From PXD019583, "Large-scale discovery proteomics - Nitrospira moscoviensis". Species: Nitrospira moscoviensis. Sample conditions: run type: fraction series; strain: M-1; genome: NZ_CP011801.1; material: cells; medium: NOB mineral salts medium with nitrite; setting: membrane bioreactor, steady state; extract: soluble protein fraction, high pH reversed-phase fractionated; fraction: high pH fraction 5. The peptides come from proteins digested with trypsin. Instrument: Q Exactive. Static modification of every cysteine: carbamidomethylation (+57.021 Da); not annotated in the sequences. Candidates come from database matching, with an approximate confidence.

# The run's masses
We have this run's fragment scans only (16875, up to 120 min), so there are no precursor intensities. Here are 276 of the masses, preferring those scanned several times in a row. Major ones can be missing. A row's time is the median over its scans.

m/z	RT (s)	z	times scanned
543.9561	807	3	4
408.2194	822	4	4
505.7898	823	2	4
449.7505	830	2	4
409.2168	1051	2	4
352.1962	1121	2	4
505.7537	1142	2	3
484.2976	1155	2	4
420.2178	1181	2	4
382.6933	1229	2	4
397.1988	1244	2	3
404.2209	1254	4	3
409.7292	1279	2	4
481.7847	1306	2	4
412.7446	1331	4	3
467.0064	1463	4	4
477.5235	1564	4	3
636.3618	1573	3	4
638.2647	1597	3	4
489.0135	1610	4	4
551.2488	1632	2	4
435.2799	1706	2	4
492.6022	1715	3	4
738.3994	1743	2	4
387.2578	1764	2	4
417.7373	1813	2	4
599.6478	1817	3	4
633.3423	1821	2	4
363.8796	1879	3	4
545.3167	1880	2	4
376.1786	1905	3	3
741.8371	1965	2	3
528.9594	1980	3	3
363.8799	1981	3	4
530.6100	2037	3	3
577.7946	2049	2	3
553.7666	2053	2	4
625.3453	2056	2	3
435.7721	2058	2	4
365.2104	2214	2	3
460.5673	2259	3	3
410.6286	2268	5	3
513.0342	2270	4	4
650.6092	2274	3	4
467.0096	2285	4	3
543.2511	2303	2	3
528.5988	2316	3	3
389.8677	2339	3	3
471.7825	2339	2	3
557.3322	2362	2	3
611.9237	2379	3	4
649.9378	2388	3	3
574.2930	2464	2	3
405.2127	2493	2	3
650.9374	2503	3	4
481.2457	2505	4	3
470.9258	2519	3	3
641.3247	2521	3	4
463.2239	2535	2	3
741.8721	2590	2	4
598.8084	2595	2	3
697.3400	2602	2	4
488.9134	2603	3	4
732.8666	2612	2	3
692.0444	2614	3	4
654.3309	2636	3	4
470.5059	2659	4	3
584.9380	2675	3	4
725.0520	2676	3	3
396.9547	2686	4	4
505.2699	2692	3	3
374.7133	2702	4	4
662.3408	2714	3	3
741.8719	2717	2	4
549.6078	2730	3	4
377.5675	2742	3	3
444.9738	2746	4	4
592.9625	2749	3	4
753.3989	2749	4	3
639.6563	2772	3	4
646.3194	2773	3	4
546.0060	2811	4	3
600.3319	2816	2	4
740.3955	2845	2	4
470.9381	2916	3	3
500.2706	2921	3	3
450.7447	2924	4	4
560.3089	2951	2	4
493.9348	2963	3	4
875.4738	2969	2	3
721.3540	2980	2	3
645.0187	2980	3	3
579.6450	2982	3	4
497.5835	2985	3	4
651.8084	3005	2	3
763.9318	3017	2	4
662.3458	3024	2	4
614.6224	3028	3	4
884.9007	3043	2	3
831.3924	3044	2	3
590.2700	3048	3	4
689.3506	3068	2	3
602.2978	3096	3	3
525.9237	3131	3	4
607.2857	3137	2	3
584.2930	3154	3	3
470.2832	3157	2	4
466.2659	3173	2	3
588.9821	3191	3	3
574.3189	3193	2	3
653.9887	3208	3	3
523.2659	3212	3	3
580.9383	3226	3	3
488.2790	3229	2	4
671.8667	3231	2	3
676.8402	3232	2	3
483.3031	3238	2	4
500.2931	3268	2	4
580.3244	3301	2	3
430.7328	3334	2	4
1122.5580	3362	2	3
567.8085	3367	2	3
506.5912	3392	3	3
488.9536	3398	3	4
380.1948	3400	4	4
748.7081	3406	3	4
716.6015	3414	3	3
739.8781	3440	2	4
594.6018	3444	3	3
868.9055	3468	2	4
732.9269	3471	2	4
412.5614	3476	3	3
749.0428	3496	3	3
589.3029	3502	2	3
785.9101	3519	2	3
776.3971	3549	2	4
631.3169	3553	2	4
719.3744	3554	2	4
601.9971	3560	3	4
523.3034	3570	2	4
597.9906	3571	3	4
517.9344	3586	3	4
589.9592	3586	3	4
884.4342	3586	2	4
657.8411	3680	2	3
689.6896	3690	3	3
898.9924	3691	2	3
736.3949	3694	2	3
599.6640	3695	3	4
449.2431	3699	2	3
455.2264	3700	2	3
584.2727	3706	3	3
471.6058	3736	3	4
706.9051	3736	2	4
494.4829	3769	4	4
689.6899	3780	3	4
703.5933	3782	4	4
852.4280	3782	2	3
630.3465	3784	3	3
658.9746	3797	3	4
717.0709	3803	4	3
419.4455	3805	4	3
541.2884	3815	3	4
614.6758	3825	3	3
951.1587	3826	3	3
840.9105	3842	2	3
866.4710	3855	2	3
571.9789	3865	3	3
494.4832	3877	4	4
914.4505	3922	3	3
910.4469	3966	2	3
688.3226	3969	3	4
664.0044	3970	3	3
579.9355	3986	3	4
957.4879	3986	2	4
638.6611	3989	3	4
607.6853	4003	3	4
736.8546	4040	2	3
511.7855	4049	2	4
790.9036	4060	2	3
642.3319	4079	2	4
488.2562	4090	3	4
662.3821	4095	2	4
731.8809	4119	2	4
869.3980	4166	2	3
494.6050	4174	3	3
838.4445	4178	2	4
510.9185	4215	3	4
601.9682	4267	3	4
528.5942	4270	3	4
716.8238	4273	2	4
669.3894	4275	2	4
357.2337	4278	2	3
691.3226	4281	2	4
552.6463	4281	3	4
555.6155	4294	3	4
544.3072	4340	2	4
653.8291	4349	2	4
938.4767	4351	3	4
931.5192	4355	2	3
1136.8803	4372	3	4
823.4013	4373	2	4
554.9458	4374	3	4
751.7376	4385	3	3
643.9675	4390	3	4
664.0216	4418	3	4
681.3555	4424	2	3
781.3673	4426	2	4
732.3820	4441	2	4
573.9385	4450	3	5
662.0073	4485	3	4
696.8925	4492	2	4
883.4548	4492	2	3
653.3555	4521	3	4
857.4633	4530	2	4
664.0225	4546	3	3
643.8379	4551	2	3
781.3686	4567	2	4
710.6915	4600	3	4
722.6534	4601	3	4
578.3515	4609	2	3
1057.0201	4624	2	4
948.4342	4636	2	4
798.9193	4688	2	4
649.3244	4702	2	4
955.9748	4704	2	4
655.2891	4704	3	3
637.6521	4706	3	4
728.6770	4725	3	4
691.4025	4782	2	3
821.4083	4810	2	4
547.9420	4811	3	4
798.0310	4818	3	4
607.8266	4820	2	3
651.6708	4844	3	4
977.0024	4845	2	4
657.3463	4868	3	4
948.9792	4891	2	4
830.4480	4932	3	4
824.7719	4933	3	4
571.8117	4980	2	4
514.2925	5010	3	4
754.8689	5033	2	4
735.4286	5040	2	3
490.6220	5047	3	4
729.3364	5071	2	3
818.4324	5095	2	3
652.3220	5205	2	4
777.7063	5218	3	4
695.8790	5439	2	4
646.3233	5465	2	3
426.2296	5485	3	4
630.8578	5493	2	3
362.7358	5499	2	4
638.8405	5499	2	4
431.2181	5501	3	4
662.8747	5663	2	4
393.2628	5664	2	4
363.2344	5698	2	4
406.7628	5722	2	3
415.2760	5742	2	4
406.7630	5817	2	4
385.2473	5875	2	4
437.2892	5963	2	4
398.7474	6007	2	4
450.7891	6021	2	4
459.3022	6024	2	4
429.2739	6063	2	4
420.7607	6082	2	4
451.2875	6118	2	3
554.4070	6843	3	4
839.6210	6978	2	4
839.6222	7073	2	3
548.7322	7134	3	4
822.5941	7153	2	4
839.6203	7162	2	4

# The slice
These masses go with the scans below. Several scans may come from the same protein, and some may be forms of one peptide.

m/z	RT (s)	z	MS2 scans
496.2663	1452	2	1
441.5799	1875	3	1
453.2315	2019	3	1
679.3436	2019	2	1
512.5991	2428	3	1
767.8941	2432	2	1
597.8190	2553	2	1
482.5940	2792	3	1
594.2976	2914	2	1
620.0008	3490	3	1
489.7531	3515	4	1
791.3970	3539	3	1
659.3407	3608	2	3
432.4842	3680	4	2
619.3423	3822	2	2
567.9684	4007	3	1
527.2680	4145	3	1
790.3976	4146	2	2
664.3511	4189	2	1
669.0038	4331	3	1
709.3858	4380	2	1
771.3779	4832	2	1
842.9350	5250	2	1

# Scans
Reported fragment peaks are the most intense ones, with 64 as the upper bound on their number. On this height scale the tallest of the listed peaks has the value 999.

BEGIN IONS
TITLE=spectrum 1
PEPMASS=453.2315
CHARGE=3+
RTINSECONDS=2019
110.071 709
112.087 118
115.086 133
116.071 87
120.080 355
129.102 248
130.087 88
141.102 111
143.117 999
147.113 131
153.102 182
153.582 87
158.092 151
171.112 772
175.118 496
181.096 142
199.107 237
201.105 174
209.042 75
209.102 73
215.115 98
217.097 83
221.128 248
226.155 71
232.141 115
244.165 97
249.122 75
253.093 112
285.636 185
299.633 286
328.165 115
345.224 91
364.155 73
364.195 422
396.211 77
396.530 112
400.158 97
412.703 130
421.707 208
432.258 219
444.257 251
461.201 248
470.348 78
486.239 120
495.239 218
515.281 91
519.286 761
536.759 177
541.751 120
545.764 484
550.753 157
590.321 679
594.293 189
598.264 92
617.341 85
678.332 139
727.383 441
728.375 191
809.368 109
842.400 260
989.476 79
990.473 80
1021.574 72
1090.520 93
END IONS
Peak identities: a2 (143.12) | b2 (171.11) | y5 (519.29) | immonium H (110.07) | y6 (590.32) | y1 (175.12) | y10++ (545.76) | y7 (727.38) | y7++ (364.20) | immonium F (120.08) | y8 (842.40) | int PTFD (461.20) | int TF-CO (221.13) | int PT (199.11) | y4 (432.26) | y9++ (495.24) | y8++ (421.71) | y11++ (594.29) | b2-H2O (153.10) | y10-H2O++ (536.76) | y1-NH3 (158.09) | int PT-H2O (181.10) | y8-H2O++ (412.70) | y9-H2O++ (486.24) | immonium R-NH3 (112.09) | y2 (232.14) | y11+++ (396.53) | int DH (253.09) | y2-NH3 (215.12) | int FDH (400.16) | y10 (1090.52) | int PTFDH (598.26) | y3 (345.22) | y9 iso1 (990.47) | y9 (989.48) | int TF (249.12) | int HA (209.10)
Sequence: VAPTFDHASSLGR
ID confidence: near certain
Source protein: HipA-like C-terminal domain-containing protein (NITMOv2_1462, A0A0K2GAI4)

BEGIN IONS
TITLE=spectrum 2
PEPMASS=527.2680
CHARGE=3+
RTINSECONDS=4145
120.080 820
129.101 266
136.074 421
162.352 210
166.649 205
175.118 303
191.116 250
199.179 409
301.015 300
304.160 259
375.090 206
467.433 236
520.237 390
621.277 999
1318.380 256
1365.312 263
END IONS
Peak identities: y5 (621.28) | immonium F (120.08) | a2 (199.18) | y4 (520.24) | y1 (175.12) | y2 (304.16)
Sequence: LLGGFAADTLTSEER
ID confidence: very likely
Source protein: Uncharacterized protein (NITMOv2_1058, A0A0K2G9F8)

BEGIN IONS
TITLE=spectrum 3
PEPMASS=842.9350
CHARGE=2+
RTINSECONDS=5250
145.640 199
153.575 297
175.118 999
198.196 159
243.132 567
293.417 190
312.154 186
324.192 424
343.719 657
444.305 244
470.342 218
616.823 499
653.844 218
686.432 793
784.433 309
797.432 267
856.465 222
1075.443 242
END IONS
Peak identities: y1 (175.12) | y5 (686.43) | int LE (243.13) | y10++ (616.82) | b3 (324.19) | y6-NH3 (784.43) | y3 (444.31)
Sequence: [Gln->pyro-Glu]-QVLESCLADLELRR
ID confidence: very likely
Source protein: CBS domain-containing protein (NITMOv2_1283, A0A0K2G9R5)

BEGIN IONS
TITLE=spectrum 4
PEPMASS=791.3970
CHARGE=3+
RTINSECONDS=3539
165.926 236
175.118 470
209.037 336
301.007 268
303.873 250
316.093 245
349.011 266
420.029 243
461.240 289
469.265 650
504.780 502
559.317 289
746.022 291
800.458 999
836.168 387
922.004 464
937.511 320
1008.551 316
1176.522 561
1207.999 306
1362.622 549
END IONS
Peak identities: b7 (800.46) | b8++ (469.27) | y12 (1362.62) | b9++ (504.78) | y1 (175.12) | b8 (937.51) | b9 (1008.55) | y5 (461.24) | b5 (559.32)
Sequence: RLTTSLQHAWTDQLEEGSAAR picked at isotope +2
ID confidence: very likely
Source protein: TPM domain-containing protein (NITMOv2_3680, A0A0K2GHH3)

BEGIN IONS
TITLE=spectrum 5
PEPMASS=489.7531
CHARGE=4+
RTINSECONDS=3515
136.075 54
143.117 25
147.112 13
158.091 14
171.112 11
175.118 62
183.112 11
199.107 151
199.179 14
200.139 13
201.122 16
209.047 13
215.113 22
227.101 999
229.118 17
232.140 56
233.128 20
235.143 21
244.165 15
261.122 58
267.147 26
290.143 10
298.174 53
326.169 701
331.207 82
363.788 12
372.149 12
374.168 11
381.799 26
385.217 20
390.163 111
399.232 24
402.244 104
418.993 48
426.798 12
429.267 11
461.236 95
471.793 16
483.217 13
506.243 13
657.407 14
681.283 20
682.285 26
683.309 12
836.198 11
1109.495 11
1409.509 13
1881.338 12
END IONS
Peak identities: none made
Sequence: unidentified

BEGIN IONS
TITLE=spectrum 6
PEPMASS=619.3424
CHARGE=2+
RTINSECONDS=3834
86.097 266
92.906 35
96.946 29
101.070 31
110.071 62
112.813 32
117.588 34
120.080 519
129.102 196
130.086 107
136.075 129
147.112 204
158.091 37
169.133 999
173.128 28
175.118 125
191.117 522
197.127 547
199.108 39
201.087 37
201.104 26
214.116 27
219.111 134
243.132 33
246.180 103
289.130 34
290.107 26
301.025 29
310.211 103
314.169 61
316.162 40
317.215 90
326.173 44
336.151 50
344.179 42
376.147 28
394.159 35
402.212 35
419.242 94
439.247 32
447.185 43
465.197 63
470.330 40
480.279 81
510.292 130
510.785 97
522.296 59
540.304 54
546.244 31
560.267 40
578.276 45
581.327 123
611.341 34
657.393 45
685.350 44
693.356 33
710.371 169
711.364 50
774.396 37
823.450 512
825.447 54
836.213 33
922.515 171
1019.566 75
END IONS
Peak identities: int PV-CO (169.13) | int PV (197.13) | a2 (191.12) | immonium F (120.08) | y7 (823.45) | immonium L/I (86.10) | y1 (147.11) | y1-H2O (129.10) | y8 (922.52) | y6 (710.37) | b2 (219.11) | y9++ (510.29) | immonium Y (136.08) | y5 (581.33) | y1-NH3 (130.09) | y2 (246.18) | int PVI (310.21) | y3 (317.22) | y4 (480.28) | y9 (1019.57) | int ETYA (465.20) | int TYA (336.15) | int IET (344.18) | b3 (316.16) | int ETY (394.16) | int IE (243.13) | int ETY-H2O (376.15) | b2-H2O (201.10)
Sequence: AFPVIETYAVK
ID confidence: near certain
Source protein: Polyamine aminopropyltransferase (speE, A0A0K2GJR7)

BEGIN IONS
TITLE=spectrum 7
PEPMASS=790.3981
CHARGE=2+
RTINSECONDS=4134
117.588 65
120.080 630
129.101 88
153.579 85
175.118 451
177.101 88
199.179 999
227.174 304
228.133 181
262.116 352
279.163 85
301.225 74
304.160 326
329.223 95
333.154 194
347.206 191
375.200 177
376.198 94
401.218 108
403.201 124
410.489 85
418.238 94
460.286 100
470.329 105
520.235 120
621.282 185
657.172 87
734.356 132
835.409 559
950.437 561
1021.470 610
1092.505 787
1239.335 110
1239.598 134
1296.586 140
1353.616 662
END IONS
Same neutral mass as scan 2, at another charge and at about the same time. The peaks in common include that scan's y1, y2, y4 and y5.
Peak identities: a2 (199.18) | y10 (1092.51) | y13 (1353.62) | immonium F (120.08) | y9 (1021.47) | y8 (950.44) | y7 (835.41) | y1 (175.12) | int GGF (262.12) | y2 (304.16) | b2 (227.17) | int GGFA (333.15) | y5 (621.28) | int LGG (228.13) | int LGGF (375.20) | y12 (1296.59) | y6 (734.36) | y4 (520.24)
Sequence: LLGGFAADTLTSEER
ID confidence: near certain
Source protein: Uncharacterized protein (NITMOv2_1058, A0A0K2G9F8)

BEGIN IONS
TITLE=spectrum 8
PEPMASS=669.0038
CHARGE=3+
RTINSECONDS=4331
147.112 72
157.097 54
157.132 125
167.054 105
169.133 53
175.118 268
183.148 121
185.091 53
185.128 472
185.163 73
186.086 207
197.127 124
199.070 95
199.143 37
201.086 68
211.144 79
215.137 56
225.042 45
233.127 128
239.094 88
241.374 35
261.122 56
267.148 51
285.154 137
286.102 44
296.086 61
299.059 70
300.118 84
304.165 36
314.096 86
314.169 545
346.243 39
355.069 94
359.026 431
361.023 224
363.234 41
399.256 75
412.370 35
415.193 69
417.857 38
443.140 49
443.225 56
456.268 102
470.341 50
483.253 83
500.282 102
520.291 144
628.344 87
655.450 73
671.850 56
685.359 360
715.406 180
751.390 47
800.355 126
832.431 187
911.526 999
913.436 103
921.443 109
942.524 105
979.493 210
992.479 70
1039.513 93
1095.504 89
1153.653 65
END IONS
Peak identities: y7 (685.36) | y1 (175.12) | y9 (979.49) | y8 (832.43) | b8 (800.36) | b9 (913.44) | y6 (628.34) | y14-H2O++ (751.39) | y2 (304.17)
Sequence: GGQDKAENLIFFGGGPIER
ID confidence: very likely
Source protein: Polyamine aminopropyltransferase (speE, A0A0K2GJR7)
Apparently also in the isolation window: IAEIPVGEALIGR, 2+, precursor 669.39. Ions: b2 (185.13) | b3 (314.17) | y7 (715.41) | y9 (911.53) | y11 (1153.65)

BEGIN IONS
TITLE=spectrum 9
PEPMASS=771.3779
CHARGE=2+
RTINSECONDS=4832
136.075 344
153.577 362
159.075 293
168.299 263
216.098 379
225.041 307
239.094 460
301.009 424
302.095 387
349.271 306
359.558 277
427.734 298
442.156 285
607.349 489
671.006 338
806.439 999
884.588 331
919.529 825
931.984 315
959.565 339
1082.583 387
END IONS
Peak identities: y7 (806.44) | y8 (919.53) | y5 (607.35) | int GED (302.10) | y9 (1082.58) | b3 (216.10) | immonium Y (136.08) | b2 (159.08) | b5-H2O (442.16)
Sequence: TGGEDYLAQFVVSR
ID confidence: very likely
Source protein: Bifunctional protein PutA (putA, A0A0K2GCA8)

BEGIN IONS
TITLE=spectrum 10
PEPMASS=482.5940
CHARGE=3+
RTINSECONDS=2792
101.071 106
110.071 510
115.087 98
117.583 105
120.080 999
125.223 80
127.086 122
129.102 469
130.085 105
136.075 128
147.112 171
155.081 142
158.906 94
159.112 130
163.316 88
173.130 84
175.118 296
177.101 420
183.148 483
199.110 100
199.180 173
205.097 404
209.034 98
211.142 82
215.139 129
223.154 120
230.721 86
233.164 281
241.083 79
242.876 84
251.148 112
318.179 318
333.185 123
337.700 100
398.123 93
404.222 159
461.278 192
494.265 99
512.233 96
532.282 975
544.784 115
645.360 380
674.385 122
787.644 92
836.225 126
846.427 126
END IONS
Peak identities: immonium F (120.08) | y1-H2O (129.10) | a2 (233.16) | y4 (461.28) | y1 (147.11) | y9 (846.43) | y7 (674.39) | y11++ (544.78) | y1-NH3 (130.09) | y7++ (337.70) | int PLEGD (512.23)
Sequence: LFPLEGDGGVTGRK
ID confidence: very likely
Source protein: Uncharacterized protein (NITMOv2_1058, A0A0K2G9F8)

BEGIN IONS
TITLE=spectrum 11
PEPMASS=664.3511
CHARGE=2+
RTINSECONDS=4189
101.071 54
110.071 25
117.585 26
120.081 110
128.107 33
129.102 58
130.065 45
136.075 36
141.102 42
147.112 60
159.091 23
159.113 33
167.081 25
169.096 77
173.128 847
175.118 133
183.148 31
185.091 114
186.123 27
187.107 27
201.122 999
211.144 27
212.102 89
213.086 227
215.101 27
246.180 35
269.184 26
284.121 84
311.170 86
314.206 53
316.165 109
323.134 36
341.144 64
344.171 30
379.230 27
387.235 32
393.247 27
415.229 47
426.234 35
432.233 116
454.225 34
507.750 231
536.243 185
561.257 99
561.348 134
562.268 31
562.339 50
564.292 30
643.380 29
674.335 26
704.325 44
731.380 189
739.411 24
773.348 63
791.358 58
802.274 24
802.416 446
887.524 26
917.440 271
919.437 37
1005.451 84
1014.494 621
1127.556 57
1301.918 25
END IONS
Peak identities: b2 (201.12) | a2 (173.13) | y9 (1014.49) | y7 (802.42) | y8 (917.44) | y9++ (507.75) | int PD (213.09) | y6 (731.38) | y1 (175.12) | y3 (432.23) | int PD-CO (185.09) | int PDA (284.12) | int PDAG (341.14) | b3 (314.21) | int PDAGI (454.23) | int LP-CO (183.15) | y10++ (564.29) | y2-NH3 (344.17) | int LP (211.14) | b4-H2O (393.25) | immonium W (159.09)
Sequence: TVLPDAGIEAWR
ID confidence: near certain
Source protein: uroporphyrinogen-III C-methyltransferase (hemD, A0A0K2GBE6)

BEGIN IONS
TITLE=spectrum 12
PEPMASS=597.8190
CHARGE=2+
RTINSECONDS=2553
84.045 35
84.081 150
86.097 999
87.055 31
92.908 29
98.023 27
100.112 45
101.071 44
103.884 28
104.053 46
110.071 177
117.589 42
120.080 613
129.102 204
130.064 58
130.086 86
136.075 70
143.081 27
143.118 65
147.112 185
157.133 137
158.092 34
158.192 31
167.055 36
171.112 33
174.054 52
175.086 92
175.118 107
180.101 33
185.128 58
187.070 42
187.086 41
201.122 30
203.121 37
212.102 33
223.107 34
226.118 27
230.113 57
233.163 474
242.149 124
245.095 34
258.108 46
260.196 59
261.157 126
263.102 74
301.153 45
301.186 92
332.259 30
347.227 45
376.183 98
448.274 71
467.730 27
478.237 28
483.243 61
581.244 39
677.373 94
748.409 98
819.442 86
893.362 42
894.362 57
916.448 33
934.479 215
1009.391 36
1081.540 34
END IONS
Peak identities: immonium L/I (86.10) | immonium F (120.08) | a2 (233.16) | y9 (934.48) | y1-H2O (129.10) | y1 (147.11) | immonium K-NH3 (84.08) | b2 (261.16) | y7 (748.41) | b3 (376.18) | y6 (677.37) | y1-NH3 (130.09) | y8 (819.44) | int FD (263.10) | y4 (448.27) | y2 (260.20) | int TQ (230.11) | int DAA (258.11) | y3 (347.23) | immonium Q (101.07) | int DA (187.07) | immonium Q-NH3 (84.05) | y10 (1081.54) | int TQ-H2O (212.10) | y9-H2O (916.45) | int SI (201.12) | int AA (143.08)
Sequence: LFDAATQTSIK
ID confidence: near certain
Source protein: Transcription-repair-coupling factor (mfd, A0A0K2GJ73)

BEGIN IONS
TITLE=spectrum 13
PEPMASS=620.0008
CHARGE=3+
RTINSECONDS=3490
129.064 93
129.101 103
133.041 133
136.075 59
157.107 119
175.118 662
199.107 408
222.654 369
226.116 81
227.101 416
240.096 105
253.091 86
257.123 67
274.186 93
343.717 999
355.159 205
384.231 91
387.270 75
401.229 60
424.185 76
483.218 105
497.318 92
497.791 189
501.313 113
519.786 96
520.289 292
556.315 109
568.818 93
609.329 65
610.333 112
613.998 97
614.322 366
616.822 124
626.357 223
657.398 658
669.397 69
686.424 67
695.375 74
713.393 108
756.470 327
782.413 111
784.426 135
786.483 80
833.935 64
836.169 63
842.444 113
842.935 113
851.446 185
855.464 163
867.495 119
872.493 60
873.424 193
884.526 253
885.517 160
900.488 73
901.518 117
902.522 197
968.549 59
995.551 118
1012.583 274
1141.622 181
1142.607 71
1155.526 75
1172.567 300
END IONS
Against scan 3, the neutral mass is about 173.13 Da heavier. The peaks in common include scan 3's y1, y5 and y10++. Moved by the same mass: scan 3's b3 to 497.32 (b4 here).
Peak identities: y5++ (343.72) | y1 (175.12) | y3++ (222.65) | precursor-NH3+++ (614.32) | b10 (1172.57) | b5 (626.36) | b7 (873.42) | y14++ (851.45) | y7-NH3 (855.46) | y6-NH3 (784.43) | immonium C(cam) (133.04) | y10++ (616.82) | y1-H2O (157.11) | y14-NH3++ (842.94) | b14++ (842.44) | y4-NH3 (556.32) | b6 (713.39) | precursor-H2O+++ (614.00) | b4 (497.32) | b3 (384.23) | b10-NH3 (1155.53) | b6-H2O (695.38) | y5-NH3 (669.40) | y5 (686.42) | b5-NH3 (609.33) | b14-NH3++ (833.94) | y6++ (401.23) | y7 (872.49) | y8-NH3 (968.55)
Sequence: RQVLESCLADLELRR
ID confidence: near certain
Source protein: CBS domain-containing protein (NITMOv2_1283, A0A0K2G9R5)

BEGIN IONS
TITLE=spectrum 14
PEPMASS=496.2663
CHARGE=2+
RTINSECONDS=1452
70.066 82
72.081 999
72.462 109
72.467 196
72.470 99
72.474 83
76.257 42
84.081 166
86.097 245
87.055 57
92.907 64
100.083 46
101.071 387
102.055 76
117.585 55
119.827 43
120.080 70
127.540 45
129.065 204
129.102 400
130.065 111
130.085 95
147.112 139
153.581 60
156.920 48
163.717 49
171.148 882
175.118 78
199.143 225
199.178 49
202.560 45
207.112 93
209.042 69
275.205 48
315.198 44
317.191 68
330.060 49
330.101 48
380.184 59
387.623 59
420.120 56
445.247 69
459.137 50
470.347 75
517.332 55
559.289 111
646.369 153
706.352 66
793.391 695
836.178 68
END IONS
Peak identities: immonium V (72.08) | a2 (171.15) | y7 (793.39) | immonium Q (101.07) | b2 (199.14) | y5 (559.29) | y1 (175.12) | immonium F (120.08) | y4 (445.25) | y3 (317.19) | y6 (706.35) | immonium N (87.06)
Sequence: VVSFNQAAR
ID confidence: near certain
Source protein: TPM domain-containing protein (NITMOv2_3680, A0A0K2GHH3)

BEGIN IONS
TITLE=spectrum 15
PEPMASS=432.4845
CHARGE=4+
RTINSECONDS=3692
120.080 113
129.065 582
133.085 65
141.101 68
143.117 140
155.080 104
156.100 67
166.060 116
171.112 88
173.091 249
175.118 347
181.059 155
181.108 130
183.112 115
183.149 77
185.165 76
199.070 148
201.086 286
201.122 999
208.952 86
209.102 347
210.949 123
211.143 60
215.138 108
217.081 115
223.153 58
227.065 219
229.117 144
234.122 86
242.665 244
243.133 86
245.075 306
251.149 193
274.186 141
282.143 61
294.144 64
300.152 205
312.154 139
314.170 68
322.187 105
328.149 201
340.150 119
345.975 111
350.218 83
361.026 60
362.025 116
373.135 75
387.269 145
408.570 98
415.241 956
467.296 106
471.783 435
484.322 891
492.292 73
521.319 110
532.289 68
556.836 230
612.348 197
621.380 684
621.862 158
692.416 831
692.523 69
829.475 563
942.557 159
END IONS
Peak identities: int DI-CO (201.12) | y7++ (415.24) | y4 (484.32) | y6 (692.42) | y5 (621.38) | b2 (129.07) | y7 (829.48) | y8++ (471.78) | y1 (175.12) | int HA (209.10) | int ED (245.08) | int AE (201.09) | int AE-CO (173.09) | y4++ (242.67) | y10++ (556.84) | int ED-H2O (227.07) | int EAV (300.15) | y11-H2O++ (612.35) | int IH (251.15) | y8 (942.56) | y3 (387.27) | int DI (229.12) | y2 (274.19) | int AV-CO (143.12) | int HA-CO (181.11) | int ED-CO (217.08) | y9++ (521.32) | int IE-CO (215.14) | y4-NH3 (467.30) | int IHA (322.19) | int AV (171.11) | int IE (243.13) | int VIH (350.22) | int PL-CO (183.15) | b4 (373.14) | int IEA (314.17) | int EAV-H2O (282.14) | int PL (211.14) | int IH-CO (223.15)
Sequence: GAEDIEAVIHAHPLVR
ID confidence: near certain
Source protein: Iron-containing redox enzyme family protein (NITMOv2_2372, A0A0K2GDV4)

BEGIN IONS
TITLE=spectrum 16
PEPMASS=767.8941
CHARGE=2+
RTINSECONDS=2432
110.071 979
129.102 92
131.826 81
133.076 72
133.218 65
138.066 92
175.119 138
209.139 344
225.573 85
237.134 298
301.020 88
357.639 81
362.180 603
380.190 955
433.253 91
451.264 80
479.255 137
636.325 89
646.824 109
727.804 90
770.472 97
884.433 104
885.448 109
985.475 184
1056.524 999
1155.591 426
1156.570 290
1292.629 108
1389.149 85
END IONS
Peak identities: y10 (1056.52) | immonium H (110.07) | b3 (380.19) | b3-H2O (362.18) | y11 (1155.59) | int HV-CO (209.14) | int HV (237.13) | y9 (985.48) | y1 (175.12) | b4 (479.26) | y12++ (646.82) | y12 (1292.63) | y8 (884.43) | y6 (636.33) | a4 (451.26)
Sequence: EIHVATFTSSSTVR
ID confidence: very likely
Source protein: uroporphyrinogen-III C-methyltransferase (hemD, A0A0K2GBE6)

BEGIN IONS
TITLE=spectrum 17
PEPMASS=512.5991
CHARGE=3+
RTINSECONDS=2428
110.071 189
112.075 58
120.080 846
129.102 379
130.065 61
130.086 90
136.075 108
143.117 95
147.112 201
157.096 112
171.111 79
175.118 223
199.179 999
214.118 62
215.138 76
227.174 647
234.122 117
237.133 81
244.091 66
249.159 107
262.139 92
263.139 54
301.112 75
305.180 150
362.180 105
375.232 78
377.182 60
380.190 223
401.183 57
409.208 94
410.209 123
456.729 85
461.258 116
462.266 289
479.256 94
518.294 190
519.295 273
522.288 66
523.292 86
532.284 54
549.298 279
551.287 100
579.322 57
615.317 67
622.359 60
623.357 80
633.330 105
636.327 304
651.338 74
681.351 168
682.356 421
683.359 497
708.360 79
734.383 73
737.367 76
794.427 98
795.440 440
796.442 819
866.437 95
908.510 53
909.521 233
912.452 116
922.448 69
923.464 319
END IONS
Peak identities: immonium F (120.08) | y6 (636.33) | y4 (462.27) | y5 (549.30) | y1 (175.12) | b3 (380.19) | immonium H (110.07) | b4-H2O (461.26) | b6-H2O (633.33) | b3-H2O (362.18) | y8-H2O (866.44) | b4 (479.26) | y3 (375.23) | y7 (737.37) | a2 (215.14) | b6 (651.34) | b5-H2O (532.28)
Sequence: EIHVATFTSSSTVR picked at isotope +1
ID confidence: near certain
Source protein: uroporphyrinogen-III C-methyltransferase (hemD, A0A0K2GBE6)

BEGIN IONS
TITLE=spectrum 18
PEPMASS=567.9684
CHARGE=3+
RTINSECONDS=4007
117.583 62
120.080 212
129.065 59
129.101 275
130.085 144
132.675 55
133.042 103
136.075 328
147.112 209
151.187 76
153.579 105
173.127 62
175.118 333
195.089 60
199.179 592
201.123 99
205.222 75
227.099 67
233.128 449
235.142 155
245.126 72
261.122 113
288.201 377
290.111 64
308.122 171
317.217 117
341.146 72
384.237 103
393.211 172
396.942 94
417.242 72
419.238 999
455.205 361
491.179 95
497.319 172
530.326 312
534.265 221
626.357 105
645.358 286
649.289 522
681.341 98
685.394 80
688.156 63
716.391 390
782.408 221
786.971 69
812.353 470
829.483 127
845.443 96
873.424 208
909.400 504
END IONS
Relative to scan 13, the neutral mass is about 156.10 Da lighter. Shared peaks include scan 13's b3, b4, b5, b7 and y1. Shifted by that mass: scan 13's y5 to 530.33 (y4 here), y7 to 716.39 (y6 here).
Peak identities: y6 (716.39) | y2 (288.20) | y1 (175.12) | y4 (530.33) | y5 (645.36) | b7 (873.42) | b4 (497.32) | y7 (829.48) | b5 (626.36) | immonium C(cam) (133.04) | b3 (384.24) | y3 (417.24)
Sequence: RQVLESCLADLELR
ID confidence: near certain
Source protein: CBS domain-containing protein (NITMOv2_1283, A0A0K2G9R5)
Apparently also in the isolation window: LIPYDDPFR, 2+, precursor 568.29. Ions: y3 (419.24) | y4 (534.27) | y5 (649.29) | y6 (812.35) | y7 (909.40)

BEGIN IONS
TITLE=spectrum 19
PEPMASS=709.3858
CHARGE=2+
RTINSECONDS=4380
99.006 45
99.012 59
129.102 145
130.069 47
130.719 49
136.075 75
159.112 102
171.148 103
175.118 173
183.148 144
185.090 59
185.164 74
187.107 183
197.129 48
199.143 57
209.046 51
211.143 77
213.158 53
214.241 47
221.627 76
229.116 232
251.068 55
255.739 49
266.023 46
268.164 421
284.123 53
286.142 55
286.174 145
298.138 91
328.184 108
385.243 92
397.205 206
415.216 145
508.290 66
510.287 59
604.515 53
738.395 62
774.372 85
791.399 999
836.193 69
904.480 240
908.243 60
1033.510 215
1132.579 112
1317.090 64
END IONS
Peak identities: y7 (791.40) | b3-H2O (268.16) | y8 (904.48) | int VE (229.12) | int EIPG (397.21) | b2 (187.11) | y1 (175.12) | b3 (286.17) | int SVVE (415.22) | int IP-CO (183.15) | int VVE (328.18) | int VV-CO (171.15) | a2 (159.11) | b4 (385.24) | y7-NH3 (774.37) | int IP (211.14) | y4 (508.29) | int VV (199.14) | int PGE (284.12)
Sequence: VSVVEIPGEFSVR
ID confidence: near certain
Source protein: Transcription-repair-coupling factor (mfd, A0A0K2GJ73)

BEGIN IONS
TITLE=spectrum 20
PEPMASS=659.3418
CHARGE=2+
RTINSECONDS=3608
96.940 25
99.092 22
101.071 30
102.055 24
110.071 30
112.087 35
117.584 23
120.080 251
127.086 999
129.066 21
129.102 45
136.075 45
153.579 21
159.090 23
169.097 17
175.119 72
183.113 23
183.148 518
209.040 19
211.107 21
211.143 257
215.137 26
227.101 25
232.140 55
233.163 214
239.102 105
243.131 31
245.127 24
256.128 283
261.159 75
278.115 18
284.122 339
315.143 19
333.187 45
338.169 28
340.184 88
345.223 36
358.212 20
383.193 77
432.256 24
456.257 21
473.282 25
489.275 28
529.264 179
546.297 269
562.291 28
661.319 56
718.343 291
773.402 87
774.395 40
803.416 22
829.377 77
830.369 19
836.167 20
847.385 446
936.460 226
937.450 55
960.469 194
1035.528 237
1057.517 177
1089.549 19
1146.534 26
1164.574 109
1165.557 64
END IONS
Against scan 10, this peptide measures about 128.09 Da lighter. Moved by the same mass: scan 10's y4 to 333.19 (y3 here), y7 to 546.30 (y6 here), y9 to 718.34 (y8 here).
Peak identities: y9 (847.39) | y8 (718.34) | y6 (546.30) | immonium F (120.08) | a2 (233.16) | y10 (960.47) | y11++ (529.26) | y11 (1057.52) | int PLE (340.18) | y9-H2O (829.38) | b2 (261.16) | y1 (175.12) | y7 (661.32) | y2 (232.14) | y3 (333.19) | immonium R-NH3 (112.09) | y5 (489.28) | immonium E (102.06) | y4 (432.26) | b3 (358.21) | y9-NH3 (830.37)
Sequence: LFPLEGDGGVTGR
ID confidence: near certain
Source protein: Uncharacterized protein (NITMOv2_1058, A0A0K2G9F8)

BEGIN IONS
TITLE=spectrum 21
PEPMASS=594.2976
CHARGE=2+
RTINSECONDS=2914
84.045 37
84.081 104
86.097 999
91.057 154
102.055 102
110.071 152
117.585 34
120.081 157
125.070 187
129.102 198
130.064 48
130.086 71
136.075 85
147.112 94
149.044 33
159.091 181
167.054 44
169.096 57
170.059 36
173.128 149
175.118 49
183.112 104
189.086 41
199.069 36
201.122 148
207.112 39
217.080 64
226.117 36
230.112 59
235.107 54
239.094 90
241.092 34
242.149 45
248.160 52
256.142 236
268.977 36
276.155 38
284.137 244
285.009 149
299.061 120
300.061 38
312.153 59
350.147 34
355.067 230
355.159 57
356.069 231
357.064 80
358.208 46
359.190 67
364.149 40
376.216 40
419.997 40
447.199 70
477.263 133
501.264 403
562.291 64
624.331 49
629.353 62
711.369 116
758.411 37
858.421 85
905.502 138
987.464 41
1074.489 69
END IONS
Peak identities: immonium L/I (86.10) | y1-H2O (129.10) | immonium F (120.08) | a2 (173.13) | b2 (201.12) | y4 (477.26) | y6 (711.37) | immonium K-NH3 (84.08) | b2-H2O (183.11) | immonium E (102.06) | y1 (147.11) | y7 (858.42) | y1-NH3 (130.09) | y9 (1074.49) | y3-NH3 (359.19) | b3-H2O (312.15) | y2 (248.16) | y5 (624.33) | y3-H2O (358.21) | y8 (987.46) | y3 (376.22) | int SEF (364.15) | immonium E-H2O (84.05)
Sequence: ISEFSFTQTK
ID confidence: near certain
Source protein: LPS export ABC transporter periplasmic protein LptC (NITMOv2_1235, A0A0K2G9N4)

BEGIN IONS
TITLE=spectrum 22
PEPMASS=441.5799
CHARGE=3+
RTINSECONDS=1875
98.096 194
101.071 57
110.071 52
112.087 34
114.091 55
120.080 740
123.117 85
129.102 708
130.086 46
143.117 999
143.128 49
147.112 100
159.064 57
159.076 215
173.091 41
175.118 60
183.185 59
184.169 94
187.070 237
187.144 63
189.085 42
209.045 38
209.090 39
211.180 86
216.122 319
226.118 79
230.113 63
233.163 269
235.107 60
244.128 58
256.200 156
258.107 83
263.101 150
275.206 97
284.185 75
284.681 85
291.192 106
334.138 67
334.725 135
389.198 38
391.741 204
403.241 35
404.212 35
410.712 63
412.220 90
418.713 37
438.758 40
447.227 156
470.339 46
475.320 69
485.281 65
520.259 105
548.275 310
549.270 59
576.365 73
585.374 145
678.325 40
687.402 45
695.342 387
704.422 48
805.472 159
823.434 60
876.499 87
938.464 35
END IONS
Against scan 12, the neutral mass is about 128.09 Da heavier. Recurring here: scan 12's y1. Shifted by that mass: that scan's y3 to 475.32 (y4 here), y4 to 576.37 (y5 here), y6 to 805.47 (y7 here), y7 to 876.50 (y8 here).
Peak identities: immonium F (120.08) | y1-H2O (129.10) | a2 (233.16) | y7 (805.47) | b4 (447.23) | y1 (147.11) | y2 (275.21) | y8 (876.50) | int DAA (258.11) | int AAT-H2O (226.12) | y5 (576.37) | y4 (475.32) | int FDA (334.14) | int AAT (244.13) | immonium Q (101.07) | y6 (704.42) | y1-NH3 (130.09) | y6-NH3 (687.40) | y8++ (438.76) | y7++ (403.24)
Sequence: LFDAATQTSIKK
ID confidence: near certain
Source protein: Transcription-repair-coupling factor (mfd, A0A0K2GJ73)

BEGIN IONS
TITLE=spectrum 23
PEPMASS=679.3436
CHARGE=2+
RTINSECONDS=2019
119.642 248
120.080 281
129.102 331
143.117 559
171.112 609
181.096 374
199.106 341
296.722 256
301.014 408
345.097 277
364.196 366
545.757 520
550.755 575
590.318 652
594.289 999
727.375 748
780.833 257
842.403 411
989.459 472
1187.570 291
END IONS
Same neutral mass as scan 1, at another charge and at about the same time. The peaks in common include scan 1's b2, y6, y7, y7++, y8, y9, y10++ and y11++.
Peak identities: y11++ (594.29) | y7 (727.38) | y6 (590.32) | b2 (171.11) | a2 (143.12) | y10++ (545.76) | y9 (989.46) | y8 (842.40) | int PT-H2O (181.10) | y7++ (364.20) | int PT (199.11) | y11 (1187.57) | immonium F (120.08)
Sequence: VAPTFDHASSLGR
ID confidence: very likely
Source protein: HipA-like C-terminal domain-containing protein (NITMOv2_1462, A0A0K2GAI4)

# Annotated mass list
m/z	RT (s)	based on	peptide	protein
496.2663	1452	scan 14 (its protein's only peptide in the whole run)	VVSFNQAAR	TPM domain-containing protein (A0A0K2GHH3) (rests on one peptide)
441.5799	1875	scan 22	LFDAATQTSIKK	mfd
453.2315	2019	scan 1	VAPTFDHASSLGR	HipA-like C-terminal domain-containing protein (A0A0K2GAI4)
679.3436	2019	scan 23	VAPTFDHASSLGR	HipA-like C-terminal domain-containing protein (A0A0K2GAI4)
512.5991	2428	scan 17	EIHVATFTSSSTVR picked at isotope +1	hemD
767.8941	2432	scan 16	EIHVATFTSSSTVR	hemD
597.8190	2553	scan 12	LFDAATQTSIK	mfd
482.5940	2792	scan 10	LFPLEGDGGVTGRK	Uncharacterized protein (A0A0K2G9F8)
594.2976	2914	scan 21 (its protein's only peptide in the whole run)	ISEFSFTQTK	LPS export ABC transporter periplasmic protein LptC (A0A0K2G9N4) (rests on one peptide)
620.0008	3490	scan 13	RQVLESCLADLELRR	CBS domain-containing protein (A0A0K2G9R5)
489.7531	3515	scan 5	no label	-
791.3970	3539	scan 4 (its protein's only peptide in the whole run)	RLTTSLQHAWTDQLEEGSAAR picked at isotope +2	TPM domain-containing protein (A0A0K2GHH3) (rests on one peptide)
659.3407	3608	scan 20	LFPLEGDGGVTGR	Uncharacterized protein (A0A0K2G9F8)
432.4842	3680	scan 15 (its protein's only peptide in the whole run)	GAEDIEAVIHAHPLVR	Iron-containing redox enzyme family protein (A0A0K2GDV4) (rests on one peptide)
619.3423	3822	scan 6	AFPVIETYAVK	speE
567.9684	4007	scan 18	RQVLESCLADLELR	CBS domain-containing protein (A0A0K2G9R5)
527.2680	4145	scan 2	LLGGFAADTLTSEER	Uncharacterized protein (A0A0K2G9F8)
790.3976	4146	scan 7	LLGGFAADTLTSEER	Uncharacterized protein (A0A0K2G9F8)
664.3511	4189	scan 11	TVLPDAGIEAWR	hemD
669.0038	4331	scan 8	GGQDKAENLIFFGGGPIER	speE
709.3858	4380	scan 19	VSVVEIPGEFSVR	mfd
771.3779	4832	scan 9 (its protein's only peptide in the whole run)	TGGEDYLAQFVVSR	putA (rests on one peptide)
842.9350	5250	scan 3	[Gln->pyro-Glu]-QVLESCLADLELRR	CBS domain-containing protein (A0A0K2G9R5)

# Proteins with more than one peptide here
- Scans 2, 7, 10 and 20: 3 peptides of Uncharacterized protein (NITMOv2_1058, A0A0K2G9F8). These scans cover residues 9-23 and 381-394 of its 479 residues.
- Scans 3, 13 and 18: 3 peptides of CBS domain-containing protein (NITMOv2_1283, A0A0K2G9R5). These scans cover residues 127-141 of its 283 residues.
- Scans 4 and 14: 2 peptides of TPM domain-containing protein (NITMOv2_3680, A0A0K2GHH3). These scans cover residues 224-253 of its 256 residues.
- Scans 6 and 8: 2 peptides of Polyamine aminopropyltransferase (speE, A0A0K2GJR7). These scans cover residues 421-431 and 436-454 of its 516 residues.
- Scans 11, 16 and 17: 2 peptides of uroporphyrinogen-III C-methyltransferase (hemD, A0A0K2GBE6). These scans cover residues 419-430 and 437-450 of its 521 residues.
- Scans 12, 19 and 22: 3 peptides of Transcription-repair-coupling factor (mfd, A0A0K2GJ73). These scans cover residues 173-185 and 214-225 of its 1155 residues.